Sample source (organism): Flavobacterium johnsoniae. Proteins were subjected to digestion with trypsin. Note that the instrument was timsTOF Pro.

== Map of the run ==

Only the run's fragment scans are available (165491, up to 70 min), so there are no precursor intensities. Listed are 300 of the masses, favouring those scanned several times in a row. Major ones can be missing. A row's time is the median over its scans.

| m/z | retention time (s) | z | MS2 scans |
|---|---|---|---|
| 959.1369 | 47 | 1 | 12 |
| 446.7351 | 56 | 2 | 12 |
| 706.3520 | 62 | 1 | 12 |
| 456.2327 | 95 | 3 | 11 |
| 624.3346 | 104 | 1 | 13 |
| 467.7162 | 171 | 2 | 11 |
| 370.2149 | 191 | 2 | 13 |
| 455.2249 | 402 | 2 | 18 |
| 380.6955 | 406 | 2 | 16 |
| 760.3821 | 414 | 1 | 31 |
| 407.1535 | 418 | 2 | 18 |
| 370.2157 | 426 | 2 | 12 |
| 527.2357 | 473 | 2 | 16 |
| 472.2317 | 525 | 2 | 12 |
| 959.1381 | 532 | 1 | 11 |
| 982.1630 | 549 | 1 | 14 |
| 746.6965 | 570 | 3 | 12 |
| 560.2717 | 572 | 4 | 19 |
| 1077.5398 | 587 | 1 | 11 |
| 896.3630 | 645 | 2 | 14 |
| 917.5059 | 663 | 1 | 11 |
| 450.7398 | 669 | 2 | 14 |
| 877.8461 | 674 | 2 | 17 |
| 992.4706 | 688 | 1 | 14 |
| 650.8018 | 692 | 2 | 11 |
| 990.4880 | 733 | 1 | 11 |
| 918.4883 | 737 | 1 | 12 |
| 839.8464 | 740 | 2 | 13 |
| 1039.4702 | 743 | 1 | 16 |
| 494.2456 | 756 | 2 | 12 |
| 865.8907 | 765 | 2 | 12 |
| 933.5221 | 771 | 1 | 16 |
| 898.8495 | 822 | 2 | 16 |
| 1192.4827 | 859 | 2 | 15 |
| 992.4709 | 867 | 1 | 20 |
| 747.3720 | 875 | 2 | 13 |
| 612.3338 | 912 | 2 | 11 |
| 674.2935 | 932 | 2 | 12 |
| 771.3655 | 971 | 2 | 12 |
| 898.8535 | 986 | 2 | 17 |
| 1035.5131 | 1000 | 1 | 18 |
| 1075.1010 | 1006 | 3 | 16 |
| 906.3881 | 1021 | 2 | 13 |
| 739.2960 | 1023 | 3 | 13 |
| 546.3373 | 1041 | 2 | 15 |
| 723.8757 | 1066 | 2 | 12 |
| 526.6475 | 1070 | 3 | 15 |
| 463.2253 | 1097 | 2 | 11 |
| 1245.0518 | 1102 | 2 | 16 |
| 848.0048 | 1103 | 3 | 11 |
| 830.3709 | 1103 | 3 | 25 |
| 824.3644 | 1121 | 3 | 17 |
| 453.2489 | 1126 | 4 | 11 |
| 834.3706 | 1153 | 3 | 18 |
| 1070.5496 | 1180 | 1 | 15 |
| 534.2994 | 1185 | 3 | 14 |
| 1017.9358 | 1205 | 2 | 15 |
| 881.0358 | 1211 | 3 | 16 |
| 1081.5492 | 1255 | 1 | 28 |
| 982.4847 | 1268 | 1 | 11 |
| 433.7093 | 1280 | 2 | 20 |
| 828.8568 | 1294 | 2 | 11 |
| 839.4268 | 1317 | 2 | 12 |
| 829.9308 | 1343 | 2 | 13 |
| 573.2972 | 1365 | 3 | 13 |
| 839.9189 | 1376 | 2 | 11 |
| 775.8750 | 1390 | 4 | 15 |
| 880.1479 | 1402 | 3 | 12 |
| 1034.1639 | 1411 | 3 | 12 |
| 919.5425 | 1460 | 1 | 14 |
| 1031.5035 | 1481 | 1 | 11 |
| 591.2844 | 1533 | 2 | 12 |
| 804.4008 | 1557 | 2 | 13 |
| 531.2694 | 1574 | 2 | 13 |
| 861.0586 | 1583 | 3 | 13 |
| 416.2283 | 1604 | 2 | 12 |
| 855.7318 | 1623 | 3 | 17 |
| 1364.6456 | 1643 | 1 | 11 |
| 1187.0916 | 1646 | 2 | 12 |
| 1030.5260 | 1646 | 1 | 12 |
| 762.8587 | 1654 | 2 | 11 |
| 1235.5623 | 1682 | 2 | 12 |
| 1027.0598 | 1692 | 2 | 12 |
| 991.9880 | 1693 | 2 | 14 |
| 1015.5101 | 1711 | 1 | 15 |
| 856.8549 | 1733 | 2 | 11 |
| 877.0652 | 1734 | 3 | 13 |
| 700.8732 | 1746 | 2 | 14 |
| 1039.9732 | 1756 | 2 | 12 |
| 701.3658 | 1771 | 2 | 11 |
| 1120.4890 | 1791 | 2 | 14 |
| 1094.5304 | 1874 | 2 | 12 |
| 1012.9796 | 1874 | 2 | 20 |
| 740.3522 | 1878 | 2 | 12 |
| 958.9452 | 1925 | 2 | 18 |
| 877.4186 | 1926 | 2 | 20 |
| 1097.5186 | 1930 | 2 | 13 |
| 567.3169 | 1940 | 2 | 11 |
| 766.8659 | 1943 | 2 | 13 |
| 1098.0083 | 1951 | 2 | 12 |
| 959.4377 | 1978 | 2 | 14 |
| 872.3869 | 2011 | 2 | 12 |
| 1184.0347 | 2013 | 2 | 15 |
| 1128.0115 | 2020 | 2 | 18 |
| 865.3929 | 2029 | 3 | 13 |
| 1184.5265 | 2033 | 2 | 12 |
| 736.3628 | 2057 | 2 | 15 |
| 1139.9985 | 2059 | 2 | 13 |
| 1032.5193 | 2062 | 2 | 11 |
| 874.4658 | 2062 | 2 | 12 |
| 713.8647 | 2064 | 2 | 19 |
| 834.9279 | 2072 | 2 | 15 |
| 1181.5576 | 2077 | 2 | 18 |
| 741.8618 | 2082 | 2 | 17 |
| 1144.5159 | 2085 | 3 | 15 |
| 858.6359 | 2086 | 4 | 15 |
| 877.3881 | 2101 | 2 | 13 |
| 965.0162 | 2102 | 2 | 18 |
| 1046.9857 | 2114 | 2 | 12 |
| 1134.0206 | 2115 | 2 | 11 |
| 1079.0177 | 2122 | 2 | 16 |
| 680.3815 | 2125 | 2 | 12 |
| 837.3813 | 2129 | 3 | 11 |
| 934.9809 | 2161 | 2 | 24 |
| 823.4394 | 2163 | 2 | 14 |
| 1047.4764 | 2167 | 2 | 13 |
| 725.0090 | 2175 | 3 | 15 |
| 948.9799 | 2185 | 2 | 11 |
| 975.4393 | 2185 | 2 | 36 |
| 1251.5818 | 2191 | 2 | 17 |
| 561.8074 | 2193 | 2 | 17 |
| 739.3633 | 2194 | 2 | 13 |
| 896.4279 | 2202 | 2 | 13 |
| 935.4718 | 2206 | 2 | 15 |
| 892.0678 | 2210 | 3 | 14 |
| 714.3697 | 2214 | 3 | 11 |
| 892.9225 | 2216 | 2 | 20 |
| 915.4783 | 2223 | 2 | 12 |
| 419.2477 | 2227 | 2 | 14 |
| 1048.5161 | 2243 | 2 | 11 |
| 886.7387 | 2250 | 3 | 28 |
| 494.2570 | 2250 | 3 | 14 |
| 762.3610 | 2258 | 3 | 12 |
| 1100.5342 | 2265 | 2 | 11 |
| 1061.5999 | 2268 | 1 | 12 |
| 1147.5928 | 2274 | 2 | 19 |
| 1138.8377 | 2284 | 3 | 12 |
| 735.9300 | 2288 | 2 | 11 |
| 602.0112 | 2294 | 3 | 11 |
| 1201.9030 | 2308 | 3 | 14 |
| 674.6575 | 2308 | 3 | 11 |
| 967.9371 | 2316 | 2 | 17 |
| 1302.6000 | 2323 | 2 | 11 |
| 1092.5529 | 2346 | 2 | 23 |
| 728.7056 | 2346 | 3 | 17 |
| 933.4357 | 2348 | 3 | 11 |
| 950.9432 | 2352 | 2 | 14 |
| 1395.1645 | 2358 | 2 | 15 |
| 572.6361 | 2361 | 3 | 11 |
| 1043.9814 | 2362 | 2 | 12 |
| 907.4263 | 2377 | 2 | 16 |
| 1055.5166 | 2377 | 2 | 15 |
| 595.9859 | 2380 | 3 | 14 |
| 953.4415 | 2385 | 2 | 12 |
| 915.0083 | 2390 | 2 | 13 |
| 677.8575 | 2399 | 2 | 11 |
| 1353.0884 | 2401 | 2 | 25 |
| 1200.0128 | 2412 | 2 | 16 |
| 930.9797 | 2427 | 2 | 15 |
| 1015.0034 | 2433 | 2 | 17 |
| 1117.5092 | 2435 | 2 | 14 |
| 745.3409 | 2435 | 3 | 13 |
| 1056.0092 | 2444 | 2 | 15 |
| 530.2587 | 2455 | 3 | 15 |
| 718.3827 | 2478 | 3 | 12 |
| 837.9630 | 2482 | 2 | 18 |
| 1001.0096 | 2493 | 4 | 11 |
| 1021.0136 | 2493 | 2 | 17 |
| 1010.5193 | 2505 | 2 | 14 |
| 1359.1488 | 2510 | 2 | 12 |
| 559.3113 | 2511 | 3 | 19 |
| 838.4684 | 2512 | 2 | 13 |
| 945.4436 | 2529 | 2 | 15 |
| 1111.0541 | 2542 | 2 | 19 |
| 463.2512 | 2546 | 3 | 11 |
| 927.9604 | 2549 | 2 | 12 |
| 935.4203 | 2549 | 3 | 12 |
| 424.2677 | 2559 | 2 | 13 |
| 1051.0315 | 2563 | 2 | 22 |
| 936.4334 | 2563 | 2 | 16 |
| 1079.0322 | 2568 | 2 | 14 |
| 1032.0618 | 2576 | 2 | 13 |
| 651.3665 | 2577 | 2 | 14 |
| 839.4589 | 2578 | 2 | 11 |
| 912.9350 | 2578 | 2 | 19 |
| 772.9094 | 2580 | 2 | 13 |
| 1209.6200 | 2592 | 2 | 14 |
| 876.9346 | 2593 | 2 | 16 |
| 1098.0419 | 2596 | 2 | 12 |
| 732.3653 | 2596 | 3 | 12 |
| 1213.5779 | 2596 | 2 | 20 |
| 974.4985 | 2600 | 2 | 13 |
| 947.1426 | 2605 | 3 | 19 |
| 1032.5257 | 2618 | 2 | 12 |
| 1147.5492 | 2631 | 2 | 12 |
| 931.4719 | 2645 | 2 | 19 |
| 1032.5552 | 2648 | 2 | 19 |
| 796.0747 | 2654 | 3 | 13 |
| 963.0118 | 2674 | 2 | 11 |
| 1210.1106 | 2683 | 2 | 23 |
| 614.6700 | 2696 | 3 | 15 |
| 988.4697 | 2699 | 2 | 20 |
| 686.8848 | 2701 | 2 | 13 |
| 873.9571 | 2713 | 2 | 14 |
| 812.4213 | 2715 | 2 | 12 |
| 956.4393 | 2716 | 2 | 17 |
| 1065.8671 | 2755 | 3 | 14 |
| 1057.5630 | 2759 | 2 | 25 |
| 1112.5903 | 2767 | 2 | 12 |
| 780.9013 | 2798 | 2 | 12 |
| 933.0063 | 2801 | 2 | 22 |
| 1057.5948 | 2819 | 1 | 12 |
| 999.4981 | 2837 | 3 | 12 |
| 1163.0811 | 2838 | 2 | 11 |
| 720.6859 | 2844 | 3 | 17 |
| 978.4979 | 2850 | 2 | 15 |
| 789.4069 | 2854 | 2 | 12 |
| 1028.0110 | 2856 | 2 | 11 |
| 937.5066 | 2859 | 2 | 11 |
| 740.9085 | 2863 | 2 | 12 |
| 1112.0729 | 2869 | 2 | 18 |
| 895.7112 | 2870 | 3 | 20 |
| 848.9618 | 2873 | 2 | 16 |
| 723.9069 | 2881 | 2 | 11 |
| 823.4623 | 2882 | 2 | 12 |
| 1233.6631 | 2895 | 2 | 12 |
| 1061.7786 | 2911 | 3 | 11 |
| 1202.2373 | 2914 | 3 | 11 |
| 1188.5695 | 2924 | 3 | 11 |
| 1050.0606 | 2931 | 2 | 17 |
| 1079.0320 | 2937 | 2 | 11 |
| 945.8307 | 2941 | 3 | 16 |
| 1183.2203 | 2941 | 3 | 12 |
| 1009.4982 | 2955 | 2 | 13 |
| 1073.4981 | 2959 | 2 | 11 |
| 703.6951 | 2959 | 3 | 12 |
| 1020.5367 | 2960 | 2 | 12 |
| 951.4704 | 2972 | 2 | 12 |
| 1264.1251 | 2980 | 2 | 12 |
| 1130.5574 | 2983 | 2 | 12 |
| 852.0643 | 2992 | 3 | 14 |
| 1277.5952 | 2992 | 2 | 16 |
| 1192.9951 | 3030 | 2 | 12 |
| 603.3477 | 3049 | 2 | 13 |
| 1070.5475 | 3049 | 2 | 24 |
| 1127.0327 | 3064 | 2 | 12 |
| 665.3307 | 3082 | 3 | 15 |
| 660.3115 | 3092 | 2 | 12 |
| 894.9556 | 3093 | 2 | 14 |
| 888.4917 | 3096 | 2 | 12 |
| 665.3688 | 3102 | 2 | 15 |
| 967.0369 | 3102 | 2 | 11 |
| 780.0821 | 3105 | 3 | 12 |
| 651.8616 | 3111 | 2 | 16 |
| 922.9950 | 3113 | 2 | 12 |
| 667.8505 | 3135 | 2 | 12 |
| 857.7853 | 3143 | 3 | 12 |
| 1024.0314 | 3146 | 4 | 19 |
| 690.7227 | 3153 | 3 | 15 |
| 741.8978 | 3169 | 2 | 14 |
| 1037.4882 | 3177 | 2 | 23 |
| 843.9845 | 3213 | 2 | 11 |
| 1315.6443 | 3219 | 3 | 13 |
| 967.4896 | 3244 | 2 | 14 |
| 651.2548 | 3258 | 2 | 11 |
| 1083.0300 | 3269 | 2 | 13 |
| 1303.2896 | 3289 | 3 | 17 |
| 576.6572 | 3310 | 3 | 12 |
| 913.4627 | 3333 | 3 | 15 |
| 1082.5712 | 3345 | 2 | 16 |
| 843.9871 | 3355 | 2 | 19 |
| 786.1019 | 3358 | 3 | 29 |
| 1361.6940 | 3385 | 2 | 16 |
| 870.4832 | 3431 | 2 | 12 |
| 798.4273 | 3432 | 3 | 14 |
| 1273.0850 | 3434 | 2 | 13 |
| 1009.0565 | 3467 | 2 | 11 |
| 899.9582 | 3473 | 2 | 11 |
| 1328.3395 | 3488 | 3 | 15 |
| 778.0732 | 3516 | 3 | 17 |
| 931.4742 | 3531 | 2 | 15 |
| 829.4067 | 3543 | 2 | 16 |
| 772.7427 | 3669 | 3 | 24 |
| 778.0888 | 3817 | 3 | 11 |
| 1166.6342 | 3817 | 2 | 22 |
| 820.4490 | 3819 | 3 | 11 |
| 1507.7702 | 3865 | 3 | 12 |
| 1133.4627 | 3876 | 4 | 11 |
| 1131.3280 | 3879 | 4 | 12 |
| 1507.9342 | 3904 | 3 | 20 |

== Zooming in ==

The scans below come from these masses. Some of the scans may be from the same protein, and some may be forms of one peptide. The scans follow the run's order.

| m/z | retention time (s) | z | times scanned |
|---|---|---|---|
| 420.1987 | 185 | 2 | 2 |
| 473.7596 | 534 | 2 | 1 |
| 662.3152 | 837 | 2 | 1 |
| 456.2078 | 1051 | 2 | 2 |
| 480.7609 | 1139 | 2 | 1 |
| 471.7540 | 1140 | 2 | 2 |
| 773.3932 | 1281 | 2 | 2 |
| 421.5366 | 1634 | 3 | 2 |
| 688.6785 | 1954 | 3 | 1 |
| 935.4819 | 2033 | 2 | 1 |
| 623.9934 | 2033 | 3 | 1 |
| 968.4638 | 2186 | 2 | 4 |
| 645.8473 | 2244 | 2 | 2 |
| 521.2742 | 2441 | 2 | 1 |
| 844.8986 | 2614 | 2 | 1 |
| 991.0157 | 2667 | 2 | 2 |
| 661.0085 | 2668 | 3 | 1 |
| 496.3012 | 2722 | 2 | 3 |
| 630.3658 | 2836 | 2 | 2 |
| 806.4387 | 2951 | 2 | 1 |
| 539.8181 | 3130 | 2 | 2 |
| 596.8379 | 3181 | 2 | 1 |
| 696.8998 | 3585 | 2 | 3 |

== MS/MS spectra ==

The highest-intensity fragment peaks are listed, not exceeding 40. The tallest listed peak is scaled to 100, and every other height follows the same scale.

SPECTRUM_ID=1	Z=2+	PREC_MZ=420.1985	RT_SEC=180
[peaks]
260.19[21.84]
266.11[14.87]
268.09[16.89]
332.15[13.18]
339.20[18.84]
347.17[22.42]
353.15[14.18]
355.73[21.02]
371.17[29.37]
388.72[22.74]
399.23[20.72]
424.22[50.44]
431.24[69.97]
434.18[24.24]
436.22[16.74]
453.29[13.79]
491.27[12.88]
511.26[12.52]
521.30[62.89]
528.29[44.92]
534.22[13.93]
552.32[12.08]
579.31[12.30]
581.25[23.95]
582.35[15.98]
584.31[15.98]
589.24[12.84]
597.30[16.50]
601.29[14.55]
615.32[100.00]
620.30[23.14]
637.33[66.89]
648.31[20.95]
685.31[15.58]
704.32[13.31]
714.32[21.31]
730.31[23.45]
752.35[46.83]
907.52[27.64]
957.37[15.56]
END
Marked peaks:
ion	m/z
y3	424.22
y5	637.33
y6	752.35
y5-NH3	620.30
Possible identities:
* SDNVYNK | high

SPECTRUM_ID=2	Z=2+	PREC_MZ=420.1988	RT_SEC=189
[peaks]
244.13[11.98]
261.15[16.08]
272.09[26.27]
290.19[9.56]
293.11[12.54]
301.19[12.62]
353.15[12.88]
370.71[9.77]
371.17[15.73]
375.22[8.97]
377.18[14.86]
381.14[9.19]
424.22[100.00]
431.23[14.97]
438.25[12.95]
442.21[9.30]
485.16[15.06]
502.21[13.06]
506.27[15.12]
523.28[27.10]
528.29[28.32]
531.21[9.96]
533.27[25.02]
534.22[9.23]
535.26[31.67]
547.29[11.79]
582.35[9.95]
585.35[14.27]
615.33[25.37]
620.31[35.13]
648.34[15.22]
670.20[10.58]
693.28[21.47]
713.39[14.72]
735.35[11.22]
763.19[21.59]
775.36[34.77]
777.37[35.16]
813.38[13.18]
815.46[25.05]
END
Marked peaks:
ion	m/z
y2	261.15
y3	424.22
y4	523.28
b6	693.28
y4-NH3	506.27
y5-NH3	620.31
int NVY	377.18
Possible identities:
* SDNVYNK | high

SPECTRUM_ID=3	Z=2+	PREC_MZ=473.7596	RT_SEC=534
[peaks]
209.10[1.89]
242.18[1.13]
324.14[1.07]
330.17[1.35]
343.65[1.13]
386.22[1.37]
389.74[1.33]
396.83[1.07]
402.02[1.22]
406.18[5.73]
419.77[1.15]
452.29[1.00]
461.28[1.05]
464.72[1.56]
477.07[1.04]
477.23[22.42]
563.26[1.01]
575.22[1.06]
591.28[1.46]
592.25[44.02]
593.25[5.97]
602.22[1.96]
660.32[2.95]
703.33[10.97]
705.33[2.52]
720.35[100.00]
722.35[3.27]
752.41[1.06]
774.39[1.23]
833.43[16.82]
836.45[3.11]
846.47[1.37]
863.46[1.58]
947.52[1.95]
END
Marked peaks:
ion	m/z
y4	477.23
y5	592.25
y6	720.35
y7	833.43
y5-NH3	575.22
y6-NH3	703.33
b4-H2O	452.29
Possible identities:
* IIKDAC[Carbamidomethyl]AR | very high

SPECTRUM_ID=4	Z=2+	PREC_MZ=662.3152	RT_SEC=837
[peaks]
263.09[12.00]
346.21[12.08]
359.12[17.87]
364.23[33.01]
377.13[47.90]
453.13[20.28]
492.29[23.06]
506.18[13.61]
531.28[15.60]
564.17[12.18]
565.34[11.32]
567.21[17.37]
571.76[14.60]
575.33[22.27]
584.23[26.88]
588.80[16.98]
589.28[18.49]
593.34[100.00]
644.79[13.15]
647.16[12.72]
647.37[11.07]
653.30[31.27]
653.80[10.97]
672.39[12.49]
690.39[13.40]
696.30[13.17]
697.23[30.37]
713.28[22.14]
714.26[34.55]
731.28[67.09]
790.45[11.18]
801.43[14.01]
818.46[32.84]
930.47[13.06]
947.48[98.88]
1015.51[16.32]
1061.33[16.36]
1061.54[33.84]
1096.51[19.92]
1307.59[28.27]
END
Marked peaks:
ion	m/z
y2	263.09
y3	377.13
y4	506.18
y6	731.28
b3	364.23
b4	492.29
b5	593.34
b6	690.39
b7	818.46
b8	947.48
b9	1061.54
b9²⁺	531.28
b10²⁺	588.80
y3-H2O	359.12
y6-H2O	713.28
y6-NH3	714.26
b5-H2O	575.33
b6-H2O	672.39
b7-NH3	801.43
b8-NH3	930.47
a5	565.34
a7	790.45
precursor-H2O²⁺	653.30
precursor-NH3²⁺	653.80
int PQEND	584.23
Possible identities:
* LLHQTPQENDE | very high

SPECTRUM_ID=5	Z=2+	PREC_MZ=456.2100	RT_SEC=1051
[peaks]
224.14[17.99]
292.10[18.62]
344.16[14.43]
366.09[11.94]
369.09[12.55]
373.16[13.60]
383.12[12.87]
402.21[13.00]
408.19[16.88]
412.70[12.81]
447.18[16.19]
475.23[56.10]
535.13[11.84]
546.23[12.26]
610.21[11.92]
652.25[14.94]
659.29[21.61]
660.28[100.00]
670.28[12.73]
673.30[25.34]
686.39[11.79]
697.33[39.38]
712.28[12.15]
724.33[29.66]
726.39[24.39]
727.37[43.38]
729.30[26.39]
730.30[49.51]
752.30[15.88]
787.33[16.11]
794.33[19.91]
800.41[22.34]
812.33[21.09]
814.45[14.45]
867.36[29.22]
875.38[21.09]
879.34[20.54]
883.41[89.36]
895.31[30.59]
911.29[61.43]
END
Marked peaks: -
Possible identities: not identified

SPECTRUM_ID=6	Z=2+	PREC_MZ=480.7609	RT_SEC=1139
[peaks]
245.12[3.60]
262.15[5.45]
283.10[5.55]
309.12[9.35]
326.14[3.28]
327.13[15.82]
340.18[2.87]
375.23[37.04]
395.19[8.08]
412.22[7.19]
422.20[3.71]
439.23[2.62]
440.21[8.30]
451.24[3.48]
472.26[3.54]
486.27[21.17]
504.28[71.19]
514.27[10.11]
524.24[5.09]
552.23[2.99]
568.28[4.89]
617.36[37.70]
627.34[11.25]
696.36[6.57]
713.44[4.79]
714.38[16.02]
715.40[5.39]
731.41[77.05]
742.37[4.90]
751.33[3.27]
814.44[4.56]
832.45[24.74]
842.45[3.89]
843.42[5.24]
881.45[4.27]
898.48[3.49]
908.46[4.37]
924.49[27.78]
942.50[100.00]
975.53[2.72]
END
Marked peaks:
ion	m/z
y2	262.15
y3	375.23
y4	504.28
y5	617.36
y6	731.41
y7	832.45
y2-NH3	245.12
y4-H2O	486.27
y6-NH3	714.38
y7-H2O	814.44
b3-H2O	326.14
b3-NH3	327.13
b4-H2O	439.23
b4-NH3	440.21
b5-H2O	568.28
Possible identities:
* QTNLELSR | very high

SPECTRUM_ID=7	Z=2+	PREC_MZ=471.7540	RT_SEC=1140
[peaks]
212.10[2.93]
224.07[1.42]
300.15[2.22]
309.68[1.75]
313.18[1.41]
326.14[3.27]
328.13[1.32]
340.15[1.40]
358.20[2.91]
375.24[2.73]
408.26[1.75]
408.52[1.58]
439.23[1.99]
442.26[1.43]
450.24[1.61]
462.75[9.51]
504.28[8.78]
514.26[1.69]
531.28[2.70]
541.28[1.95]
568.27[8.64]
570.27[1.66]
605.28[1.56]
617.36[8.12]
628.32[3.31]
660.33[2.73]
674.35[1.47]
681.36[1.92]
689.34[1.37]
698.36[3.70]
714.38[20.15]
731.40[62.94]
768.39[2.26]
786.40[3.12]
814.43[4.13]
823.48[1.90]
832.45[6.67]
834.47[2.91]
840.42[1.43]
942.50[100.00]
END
Relative to scan 6, this peptide measures about 18.01 Da lighter. Shared peaks include scan 6's y3, y4, y5 and y6. Shifted by that mass: scan 6's y7 to 814.43.
Marked peaks:
ion	m/z
y3	375.24
y4	504.28
y5	617.36
y6	731.40
y7	814.43
b2	212.10
b3	326.14
b4	439.23
b5	568.27
b6	681.36
b7	768.39
y3-NH3	358.20
y6-NH3	714.38
precursor-H2O²⁺	462.75
precursor	942.50
Possible identities:
* QT[Dehydrated]NLELSR | moderate

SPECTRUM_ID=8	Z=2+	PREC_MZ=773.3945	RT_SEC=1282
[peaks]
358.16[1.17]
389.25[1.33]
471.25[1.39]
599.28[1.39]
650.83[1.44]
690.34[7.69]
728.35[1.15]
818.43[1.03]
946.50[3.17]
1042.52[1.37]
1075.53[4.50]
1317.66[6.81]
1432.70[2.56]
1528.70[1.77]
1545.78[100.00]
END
Marked peaks:
ion	m/z
y3	389.25
y6	690.34
y7	818.43
y8	946.50
y9	1075.53
y11	1317.66
y12	1432.70
b3	358.16
b4	471.25
b6	728.35
b9	1042.52
y11-NH3²⁺	650.83
precursor	1545.78
Possible identities:
* IDELEQKGEDITR | very high

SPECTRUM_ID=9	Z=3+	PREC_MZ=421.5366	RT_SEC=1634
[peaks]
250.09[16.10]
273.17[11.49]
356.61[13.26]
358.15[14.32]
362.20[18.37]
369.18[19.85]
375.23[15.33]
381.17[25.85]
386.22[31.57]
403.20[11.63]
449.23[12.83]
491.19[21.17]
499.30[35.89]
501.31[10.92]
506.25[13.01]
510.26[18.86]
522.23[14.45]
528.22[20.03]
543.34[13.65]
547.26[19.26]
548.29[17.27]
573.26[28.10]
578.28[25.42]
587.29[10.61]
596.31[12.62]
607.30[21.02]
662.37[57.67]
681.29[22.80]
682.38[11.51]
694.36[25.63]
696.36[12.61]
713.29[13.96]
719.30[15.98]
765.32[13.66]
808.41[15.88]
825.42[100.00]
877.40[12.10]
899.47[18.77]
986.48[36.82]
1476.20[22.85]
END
Marked peaks:
ion	m/z
y3	386.22
y4	499.30
y5	662.37
y6	825.42
y8²⁺	510.26
b7	877.40
y3-NH3	369.18
y6-NH3	808.41
Possible identities:
* GWGHYYLNPR | high

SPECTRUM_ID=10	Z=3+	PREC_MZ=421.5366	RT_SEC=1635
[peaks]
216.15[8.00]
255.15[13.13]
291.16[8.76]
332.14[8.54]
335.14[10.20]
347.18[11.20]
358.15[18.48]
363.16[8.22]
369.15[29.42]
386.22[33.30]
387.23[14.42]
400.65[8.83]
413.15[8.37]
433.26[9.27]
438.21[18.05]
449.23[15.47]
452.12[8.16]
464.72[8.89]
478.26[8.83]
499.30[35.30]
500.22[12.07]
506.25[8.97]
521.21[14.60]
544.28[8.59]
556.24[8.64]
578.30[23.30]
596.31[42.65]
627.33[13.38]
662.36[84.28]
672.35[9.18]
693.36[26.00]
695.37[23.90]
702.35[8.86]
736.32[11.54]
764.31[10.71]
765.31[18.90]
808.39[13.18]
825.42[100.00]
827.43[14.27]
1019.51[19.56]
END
Same precursor as scan 9 and at about the same time. The peaks in common include scan 9's y3, y4, y5 and y6.
Marked peaks:
ion	m/z
y3	386.22
y4	499.30
y5	662.36
y6	825.42
y8	1019.51
b6	764.31
y2-NH3	255.15
y6-NH3	808.39
a6	736.32
int GHY	358.15
Possible identities:
* GWGHYYLNPR | high
Further peaks fit a co-eluting peptide: FPFSASGK, charge 2, m/z 420.72; its peaks: y3 291.16, y5 449.23, y6 596.31, y7 693.36

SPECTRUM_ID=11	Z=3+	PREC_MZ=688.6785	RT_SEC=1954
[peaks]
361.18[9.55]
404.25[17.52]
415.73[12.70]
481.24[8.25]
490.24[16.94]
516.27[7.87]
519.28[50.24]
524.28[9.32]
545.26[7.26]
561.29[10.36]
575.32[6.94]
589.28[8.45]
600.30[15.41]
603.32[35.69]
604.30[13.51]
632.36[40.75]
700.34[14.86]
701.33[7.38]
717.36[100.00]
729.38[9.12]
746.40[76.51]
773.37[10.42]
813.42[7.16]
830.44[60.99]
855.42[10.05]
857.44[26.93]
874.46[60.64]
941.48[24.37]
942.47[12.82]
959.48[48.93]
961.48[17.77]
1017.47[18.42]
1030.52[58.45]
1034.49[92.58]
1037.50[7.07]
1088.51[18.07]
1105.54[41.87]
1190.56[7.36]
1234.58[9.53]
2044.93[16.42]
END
Marked peaks:
ion	m/z
y4	404.25
y5	519.28
y6	632.36
y7	746.40
y8	874.46
y9	1034.49
y10	1105.54
y11	1234.58
b4	490.24
b5	603.32
b6	717.36
b7	830.44
b7²⁺	415.73
b8	959.48
b9	1030.52
b10	1190.56
b13²⁺	773.37
y7-NH3	729.38
y8-NH3	857.44
y9-NH3	1017.47
y10-NH3	1088.51
b6-NH3	700.34
b7-NH3	813.42
b8-H2O	941.48
b8-NH3	942.47
a5	575.32
Possible identities:
* KMTEINLEAC[Carbamidomethyl]QNIDSAVK | very high

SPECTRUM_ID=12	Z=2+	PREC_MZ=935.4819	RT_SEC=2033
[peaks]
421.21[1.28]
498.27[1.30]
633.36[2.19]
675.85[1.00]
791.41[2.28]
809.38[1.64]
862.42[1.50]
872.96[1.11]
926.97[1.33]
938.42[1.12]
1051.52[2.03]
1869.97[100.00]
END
Marked peaks:
ion	m/z
y7	809.38
y8	938.42
y9	1051.52
y12²⁺	675.85
b3	421.21
b5	633.36
b15²⁺	862.42
precursor-NH3²⁺	926.97
precursor	1869.97
Possible identities:
* YKEVLSVLESATDKC[Carbamidomethyl]K | high

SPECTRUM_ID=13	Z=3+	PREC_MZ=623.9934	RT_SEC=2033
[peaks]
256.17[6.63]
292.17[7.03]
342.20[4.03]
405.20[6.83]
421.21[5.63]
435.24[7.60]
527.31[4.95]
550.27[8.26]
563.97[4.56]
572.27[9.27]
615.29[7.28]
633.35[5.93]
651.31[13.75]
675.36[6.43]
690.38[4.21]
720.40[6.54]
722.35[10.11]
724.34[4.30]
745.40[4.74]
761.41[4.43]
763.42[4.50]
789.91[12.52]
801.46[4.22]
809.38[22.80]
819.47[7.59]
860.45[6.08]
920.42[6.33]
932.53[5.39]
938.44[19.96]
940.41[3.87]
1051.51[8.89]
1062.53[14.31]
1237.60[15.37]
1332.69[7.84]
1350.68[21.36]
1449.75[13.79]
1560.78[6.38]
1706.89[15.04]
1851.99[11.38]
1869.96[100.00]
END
The same neutral mass as scan 12, in a different charge state and at about the same time. Shared peaks include that scan's b3, y7, y8 and y9.
Marked peaks:
ion	m/z
y3	435.24
y4	550.27
y5	651.31
y6	722.35
y7	809.38
y7²⁺	405.20
y8	938.44
y9	1051.51
y11	1237.60
y12	1350.68
y13	1449.75
y14²⁺	789.91
y15	1706.89
b2	292.17
b3	421.21
b6	720.40
b7	819.47
b8	932.53
y8-H2O	920.42
y12-H2O	1332.69
y14-H2O	1560.78
b7-H2O	801.46
precursor	1869.96
int EVL	342.20
Possible identities:
* YKEVLSVLESATDKC[Carbamidomethyl]K | very high

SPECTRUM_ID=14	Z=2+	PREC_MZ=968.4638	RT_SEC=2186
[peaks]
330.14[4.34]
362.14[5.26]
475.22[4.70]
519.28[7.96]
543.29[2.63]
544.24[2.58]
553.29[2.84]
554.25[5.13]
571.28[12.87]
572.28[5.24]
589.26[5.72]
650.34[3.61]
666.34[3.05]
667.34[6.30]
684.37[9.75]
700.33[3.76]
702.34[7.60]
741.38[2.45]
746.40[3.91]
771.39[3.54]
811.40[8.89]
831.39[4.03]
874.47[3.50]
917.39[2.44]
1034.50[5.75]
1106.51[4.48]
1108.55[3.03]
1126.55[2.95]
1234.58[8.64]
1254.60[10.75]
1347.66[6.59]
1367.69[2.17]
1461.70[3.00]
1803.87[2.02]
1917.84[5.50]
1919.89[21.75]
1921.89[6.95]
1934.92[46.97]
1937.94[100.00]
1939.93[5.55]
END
Compared with scan 11, the neutral mass is about 128.10 Da lighter. Recurring here: scan 11's y5, y7, y8, y9 and y11. Moved by the same mass: scan 11's b4 to 362.14 (b3 here), b5 to 475.22 (b4 here), b6 to 589.26 (b5 here), b7 to 702.34 (b6 here), b8 to 831.39 (b7 here).
Marked peaks:
ion	m/z
y5	519.28
y7	746.40
y8	874.47
y9	1034.50
y11	1234.58
y12	1347.66
y13	1461.70
b3	362.14
b4	475.22
b5	589.26
b6	702.34
b7	831.39
Possible identities:
* MTEINLEAC[Carbamidomethyl]QNIDSAVK | very high

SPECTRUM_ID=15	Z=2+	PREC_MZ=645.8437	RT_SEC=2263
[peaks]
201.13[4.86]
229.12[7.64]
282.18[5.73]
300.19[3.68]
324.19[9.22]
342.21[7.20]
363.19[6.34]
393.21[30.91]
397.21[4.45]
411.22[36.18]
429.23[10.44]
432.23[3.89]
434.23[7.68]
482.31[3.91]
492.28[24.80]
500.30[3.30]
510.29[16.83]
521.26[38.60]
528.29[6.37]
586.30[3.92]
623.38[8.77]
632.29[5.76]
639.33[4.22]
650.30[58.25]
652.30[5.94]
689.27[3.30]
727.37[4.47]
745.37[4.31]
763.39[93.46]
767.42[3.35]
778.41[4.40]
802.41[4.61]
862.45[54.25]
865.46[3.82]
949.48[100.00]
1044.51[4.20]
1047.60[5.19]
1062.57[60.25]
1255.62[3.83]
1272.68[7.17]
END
Marked peaks:
ion	m/z
y3	363.19
y4	434.23
y5	521.26
y6	650.30
y7	763.39
y8	862.45
y9	949.48
y10	1062.57
b2	229.12
b3	342.21
b4	429.23
y6-H2O	632.29
y7-H2O	745.37
b3-H2O	324.19
b4-H2O	411.22
b5-H2O	510.29
b6-H2O	623.38
a2	201.13
Possible identities:
* EVLSVLESATDK | very high

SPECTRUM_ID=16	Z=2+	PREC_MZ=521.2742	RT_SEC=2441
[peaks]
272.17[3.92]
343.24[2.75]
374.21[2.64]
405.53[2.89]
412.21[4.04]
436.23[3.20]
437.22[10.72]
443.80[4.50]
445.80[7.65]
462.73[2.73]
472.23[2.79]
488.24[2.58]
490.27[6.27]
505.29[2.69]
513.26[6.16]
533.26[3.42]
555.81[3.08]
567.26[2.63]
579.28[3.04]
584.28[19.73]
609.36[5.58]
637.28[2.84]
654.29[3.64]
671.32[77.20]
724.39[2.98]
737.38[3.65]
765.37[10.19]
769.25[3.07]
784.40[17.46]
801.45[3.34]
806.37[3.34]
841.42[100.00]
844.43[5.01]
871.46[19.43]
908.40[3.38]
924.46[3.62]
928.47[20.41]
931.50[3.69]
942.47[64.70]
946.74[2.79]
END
Marked peaks:
ion	m/z
y3	437.22
y4	584.28
y5	671.32
y6	784.40
y7	841.42
y8	942.47
y4-NH3	567.26
y5-NH3	654.29
y7-H2O²⁺	412.21
y8-H2O	924.46
Possible identities:
* VTGLSFFDR | very high

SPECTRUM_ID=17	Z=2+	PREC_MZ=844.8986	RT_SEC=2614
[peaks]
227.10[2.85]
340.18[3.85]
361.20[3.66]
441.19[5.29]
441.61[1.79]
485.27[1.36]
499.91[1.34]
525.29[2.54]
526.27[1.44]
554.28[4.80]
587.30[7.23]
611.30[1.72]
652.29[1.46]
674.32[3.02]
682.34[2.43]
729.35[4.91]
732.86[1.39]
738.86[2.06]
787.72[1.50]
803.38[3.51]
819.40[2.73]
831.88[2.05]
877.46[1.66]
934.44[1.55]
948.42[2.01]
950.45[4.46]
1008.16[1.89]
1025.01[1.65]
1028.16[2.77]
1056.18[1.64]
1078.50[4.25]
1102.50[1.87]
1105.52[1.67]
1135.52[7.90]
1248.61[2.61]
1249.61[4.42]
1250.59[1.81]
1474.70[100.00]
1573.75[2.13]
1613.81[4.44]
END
Marked peaks:
ion	m/z
y2	361.20
y4	587.30
y5	674.32
y6	803.38
y7	950.45
y8	1078.50
y9	1135.52
y10	1248.61
y12	1474.70
y13	1573.75
b4	441.19
b5	554.28
b6	611.30
b10	1102.50
int PE	227.10
Possible identities:
* DVPEIGQFESPEWR | very high

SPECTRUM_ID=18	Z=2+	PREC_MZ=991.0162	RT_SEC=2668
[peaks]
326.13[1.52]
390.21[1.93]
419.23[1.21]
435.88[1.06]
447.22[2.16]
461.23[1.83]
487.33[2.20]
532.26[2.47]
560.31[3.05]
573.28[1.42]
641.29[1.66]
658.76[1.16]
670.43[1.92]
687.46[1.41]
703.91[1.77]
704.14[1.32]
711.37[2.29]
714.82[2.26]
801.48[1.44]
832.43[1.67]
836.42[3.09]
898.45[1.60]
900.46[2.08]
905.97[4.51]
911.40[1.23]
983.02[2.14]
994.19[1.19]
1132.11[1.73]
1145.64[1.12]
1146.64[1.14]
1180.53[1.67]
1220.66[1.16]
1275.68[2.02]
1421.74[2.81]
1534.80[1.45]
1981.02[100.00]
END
Marked peaks:
ion	m/z
y4	487.33
y7	801.48
y12	1421.74
y12²⁺	711.37
y13	1534.80
y14²⁺	832.43
y15²⁺	905.97
b4	447.22
b5	560.31
b7	836.42
b10	1180.53
a4	419.23
precursor	1981.02
Possible identities:
* AVFEIFENETDAKNIIK | high

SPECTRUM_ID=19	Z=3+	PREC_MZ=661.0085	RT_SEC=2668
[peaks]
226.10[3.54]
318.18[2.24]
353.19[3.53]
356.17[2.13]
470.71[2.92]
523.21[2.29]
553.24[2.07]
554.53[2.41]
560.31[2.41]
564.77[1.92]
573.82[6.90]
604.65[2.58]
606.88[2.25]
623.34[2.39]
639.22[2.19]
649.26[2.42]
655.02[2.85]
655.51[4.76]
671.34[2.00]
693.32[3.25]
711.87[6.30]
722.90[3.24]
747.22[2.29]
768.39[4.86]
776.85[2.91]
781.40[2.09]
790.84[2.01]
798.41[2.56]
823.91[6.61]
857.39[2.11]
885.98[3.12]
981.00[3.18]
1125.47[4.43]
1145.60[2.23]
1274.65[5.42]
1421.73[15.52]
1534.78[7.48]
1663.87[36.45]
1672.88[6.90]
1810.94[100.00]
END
Marked peaks:
ion	m/z
y10	1145.60
y11	1274.65
y12	1421.73
y14	1663.87
y15	1810.94
b3	318.18
b5	560.31
y14-NH3²⁺	823.91
precursor-H2O³⁺	655.02
Possible identities:
* AVFEIFENETDAKNIIK | high

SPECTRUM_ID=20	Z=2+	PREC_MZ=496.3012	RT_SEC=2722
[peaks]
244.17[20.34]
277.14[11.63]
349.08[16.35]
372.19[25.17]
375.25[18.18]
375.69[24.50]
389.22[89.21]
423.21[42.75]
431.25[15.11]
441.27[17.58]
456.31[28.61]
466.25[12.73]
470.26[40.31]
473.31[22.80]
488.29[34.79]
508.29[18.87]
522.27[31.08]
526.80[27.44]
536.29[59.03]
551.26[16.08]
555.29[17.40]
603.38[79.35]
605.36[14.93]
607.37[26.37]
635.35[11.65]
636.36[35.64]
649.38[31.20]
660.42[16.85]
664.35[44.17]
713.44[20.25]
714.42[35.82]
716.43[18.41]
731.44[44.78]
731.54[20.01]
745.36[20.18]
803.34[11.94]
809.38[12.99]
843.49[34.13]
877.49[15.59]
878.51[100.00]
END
Marked peaks:
ion	m/z
y2	244.17
y4	456.31
y5	603.38
y6	731.44
y7	878.51
b3	389.22
b4	536.29
b5	649.38
y6-NH3	714.42
y7-NH3²⁺	431.25
b3-NH3	372.19
int QFLV	488.29
Possible identities:
* IFQFLVPK | very high

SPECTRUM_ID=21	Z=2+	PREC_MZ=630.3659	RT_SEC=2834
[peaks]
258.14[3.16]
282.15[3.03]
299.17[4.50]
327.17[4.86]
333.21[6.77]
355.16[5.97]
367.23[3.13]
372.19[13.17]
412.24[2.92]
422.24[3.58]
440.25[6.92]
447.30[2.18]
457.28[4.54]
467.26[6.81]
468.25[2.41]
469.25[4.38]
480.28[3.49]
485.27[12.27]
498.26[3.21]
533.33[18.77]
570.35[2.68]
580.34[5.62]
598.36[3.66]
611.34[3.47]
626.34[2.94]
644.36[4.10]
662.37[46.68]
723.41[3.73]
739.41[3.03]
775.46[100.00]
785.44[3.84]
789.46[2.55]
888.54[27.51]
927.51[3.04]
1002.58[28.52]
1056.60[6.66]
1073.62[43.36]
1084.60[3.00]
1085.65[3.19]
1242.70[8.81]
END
Marked peaks:
ion	m/z
y3	333.21
y5	533.33
y6	662.37
y7	775.46
y8	888.54
y9	1002.58
y10	1073.62
b3	258.14
b4	372.19
b5	485.27
b6	598.36
b9	927.51
y6-H2O	644.36
y10-NH3	1056.60
b4-NH3	355.16
b5-H2O	467.26
b5-NH3	468.25
b6-H2O	580.34
Possible identities:
* SVANILESISVK | very high

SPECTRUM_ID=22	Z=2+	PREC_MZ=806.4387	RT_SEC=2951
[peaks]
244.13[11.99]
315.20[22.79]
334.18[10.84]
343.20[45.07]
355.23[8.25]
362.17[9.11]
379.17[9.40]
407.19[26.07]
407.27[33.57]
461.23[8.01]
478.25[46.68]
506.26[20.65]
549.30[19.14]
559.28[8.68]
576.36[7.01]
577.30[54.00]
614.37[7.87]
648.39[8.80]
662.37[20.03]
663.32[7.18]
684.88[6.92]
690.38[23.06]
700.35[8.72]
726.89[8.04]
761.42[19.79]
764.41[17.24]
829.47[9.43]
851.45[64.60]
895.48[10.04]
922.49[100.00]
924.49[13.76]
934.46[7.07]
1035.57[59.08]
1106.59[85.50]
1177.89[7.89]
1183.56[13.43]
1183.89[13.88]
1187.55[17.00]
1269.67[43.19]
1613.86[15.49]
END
Marked peaks:
ion	m/z
y3	407.27
y6	764.41
y7	851.45
y8	922.49
y9	1035.57
y10	1106.59
y11	1269.67
y12²⁺	684.88
b3	244.13
b4	343.20
b5	506.26
b6	577.30
b7	690.38
b8	761.42
b6-H2O	559.28
a4	315.20
a6	549.30
int VYA	334.18
Possible identities:
* SGVVYAIASDEIFLK | very high

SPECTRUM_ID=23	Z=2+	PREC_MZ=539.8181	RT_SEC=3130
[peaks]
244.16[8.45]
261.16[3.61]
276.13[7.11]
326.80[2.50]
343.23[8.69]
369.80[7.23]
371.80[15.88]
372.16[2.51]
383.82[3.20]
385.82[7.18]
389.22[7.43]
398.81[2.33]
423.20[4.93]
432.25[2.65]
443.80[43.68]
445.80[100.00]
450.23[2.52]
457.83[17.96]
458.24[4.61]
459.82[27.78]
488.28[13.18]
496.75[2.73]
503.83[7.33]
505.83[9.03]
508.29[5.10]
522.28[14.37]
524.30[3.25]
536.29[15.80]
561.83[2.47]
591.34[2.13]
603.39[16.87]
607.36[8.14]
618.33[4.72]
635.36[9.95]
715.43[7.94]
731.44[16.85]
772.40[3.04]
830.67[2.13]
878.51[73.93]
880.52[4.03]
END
Compared with scan 20, this peptide measures about 87.03 Da heavier. The peaks in common include that scan's y2, y5, y6 and y7.
Marked peaks:
ion	m/z
y2	244.16
y3	343.23
y5	603.39
y6	731.44
y7	878.51
b4-H2O	458.24
int IFQ	389.22
int FQF	423.20
int IFQF	536.29
Possible identities:
* SIFQFLVPK | very high

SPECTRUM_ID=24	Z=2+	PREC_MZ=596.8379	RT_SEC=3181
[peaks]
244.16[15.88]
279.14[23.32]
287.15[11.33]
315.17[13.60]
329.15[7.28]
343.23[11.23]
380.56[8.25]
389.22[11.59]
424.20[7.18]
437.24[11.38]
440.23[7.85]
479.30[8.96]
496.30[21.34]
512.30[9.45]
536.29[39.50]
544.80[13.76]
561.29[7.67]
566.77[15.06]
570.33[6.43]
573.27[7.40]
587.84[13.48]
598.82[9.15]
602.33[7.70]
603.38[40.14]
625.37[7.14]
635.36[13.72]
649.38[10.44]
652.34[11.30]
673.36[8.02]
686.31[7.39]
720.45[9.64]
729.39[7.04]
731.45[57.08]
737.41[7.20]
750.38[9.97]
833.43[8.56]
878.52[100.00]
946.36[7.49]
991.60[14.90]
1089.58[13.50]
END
Relative to scan 23, the neutral mass is about 114.04 Da heavier. Recurring here: scan 23's y2, y3, y5, y6 and y7.
Marked peaks:
ion	m/z
y2	244.16
y3	343.23
y5	603.38
y6	731.45
y7	878.52
y8	991.60
y8²⁺	496.30
b3	315.17
b5-NH3	573.27
b7-NH3	833.43
precursor-H2O²⁺	587.84
int IFQ	389.22
int IFQF	536.29
Possible identities:
* NSIFQFLVPK | very high

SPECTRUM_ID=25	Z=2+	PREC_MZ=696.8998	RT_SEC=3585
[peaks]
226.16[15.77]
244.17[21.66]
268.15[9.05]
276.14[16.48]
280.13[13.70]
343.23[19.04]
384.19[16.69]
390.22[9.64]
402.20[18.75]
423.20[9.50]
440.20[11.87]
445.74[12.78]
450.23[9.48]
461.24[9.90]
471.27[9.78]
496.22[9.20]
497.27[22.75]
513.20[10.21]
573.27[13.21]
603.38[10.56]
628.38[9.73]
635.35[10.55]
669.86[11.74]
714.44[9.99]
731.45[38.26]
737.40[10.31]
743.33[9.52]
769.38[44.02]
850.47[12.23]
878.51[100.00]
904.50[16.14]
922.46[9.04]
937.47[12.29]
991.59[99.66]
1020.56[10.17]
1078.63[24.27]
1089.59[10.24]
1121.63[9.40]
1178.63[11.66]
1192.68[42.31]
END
Against scan 24, this peptide measures about 200.12 Da heavier. Recurring here: that scan's y2, y3, y5, y6, y7 and y8.
Marked peaks:
ion	m/z
y2	244.17
y3	343.23
y5	603.38
y6	731.45
y7	878.51
y8	991.59
y9	1078.63
y10	1192.68
b4	402.20
b8	937.47
b4-H2O	384.19
b5-H2O	497.27
Possible identities:
* SINSIFQFLVPK | very high

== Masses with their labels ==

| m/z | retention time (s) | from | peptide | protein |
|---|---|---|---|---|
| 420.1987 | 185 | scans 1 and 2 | SDNVYNK | Phosphate transport regulator (A0A1M7BC86) |
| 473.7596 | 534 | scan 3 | IIKDAC[Carbamidomethyl]AR | Phosphate transport regulator (A0A1M7BC86) |
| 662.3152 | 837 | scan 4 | LLHQTPQENDE | DUF2490 domain-containing protein (A0A1M5LAJ4) |
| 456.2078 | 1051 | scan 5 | unknown | - |
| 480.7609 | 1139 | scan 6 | QTNLELSR | Phosphate transport regulator (A0A1M7BC86) |
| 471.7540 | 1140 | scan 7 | QT[Dehydrated]NLELSR (uncertain) | Phosphate transport regulator (A0A1M7BC86), if the peptide is right |
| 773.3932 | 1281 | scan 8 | IDELEQKGEDITR | Phosphate transport regulator (A0A1M7BC86) |
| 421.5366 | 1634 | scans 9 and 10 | GWGHYYLNPR | DUF2490 domain-containing protein (A0A1M5LAJ4) |
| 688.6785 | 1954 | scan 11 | KMTEINLEAC[Carbamidomethyl]QNIDSAVK | Phosphate transport regulator (A0A1M7BC86) |
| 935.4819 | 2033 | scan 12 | YKEVLSVLESATDKC[Carbamidomethyl]K | Phosphate transport regulator (A0A1M7BC86) |
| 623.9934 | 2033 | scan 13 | YKEVLSVLESATDKC[Carbamidomethyl]K | Phosphate transport regulator (A0A1M7BC86) |
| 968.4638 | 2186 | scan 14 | MTEINLEAC[Carbamidomethyl]QNIDSAVK | Phosphate transport regulator (A0A1M7BC86) |
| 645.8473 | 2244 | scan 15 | EVLSVLESATDK | Phosphate transport regulator (A0A1M7BC86) |
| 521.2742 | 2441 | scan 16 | VTGLSFFDR | DUF2490 domain-containing protein (A0A1M5LAJ4) |
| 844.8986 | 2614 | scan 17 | DVPEIGQFESPEWR | DUF2490 domain-containing protein (A0A1M5LAJ4) |
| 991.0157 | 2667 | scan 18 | AVFEIFENETDAKNIIK | Phosphate transport regulator (A0A1M7BC86) |
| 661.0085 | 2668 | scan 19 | AVFEIFENETDAKNIIK | Phosphate transport regulator (A0A1M7BC86) |
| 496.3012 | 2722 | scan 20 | IFQFLVPK | Phosphate transport regulator (A0A1M7BC86) |
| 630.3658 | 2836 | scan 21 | SVANILESISVK | Phosphate transport regulator (A0A1M7BC86) |
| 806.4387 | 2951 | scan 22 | SGVVYAIASDEIFLK | DUF2490 domain-containing protein (A0A1M5LAJ4) |
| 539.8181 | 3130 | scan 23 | SIFQFLVPK | Phosphate transport regulator (A0A1M7BC86) |
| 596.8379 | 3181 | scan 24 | NSIFQFLVPK | Phosphate transport regulator (A0A1M7BC86) |
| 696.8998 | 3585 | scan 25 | SINSIFQFLVPK | Phosphate transport regulator (A0A1M7BC86) |

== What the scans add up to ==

- Scans 1, 2, 3, 6, 8, 11, 12, 13, 14, 15, 18, 19, 20, 21, 23, 24 and 25: 14 peptides of Phosphate transport regulator (SAMN05444388_105325, A0A1M7BC86). These scans cover residues 2-13, 53-73, 119-136, 146-153 and 161-212 of its 214 residues. Scan 7 may belong here too.
- Scans 4, 9, 10, 16, 17 and 22: 5 peptides of DUF2490 domain-containing protein (SAMN05444388_103397, A0A1M5LAJ4). These scans cover residues 81-90, 104-117, 174-188, 193-201 and 256-266 of its 266 residues.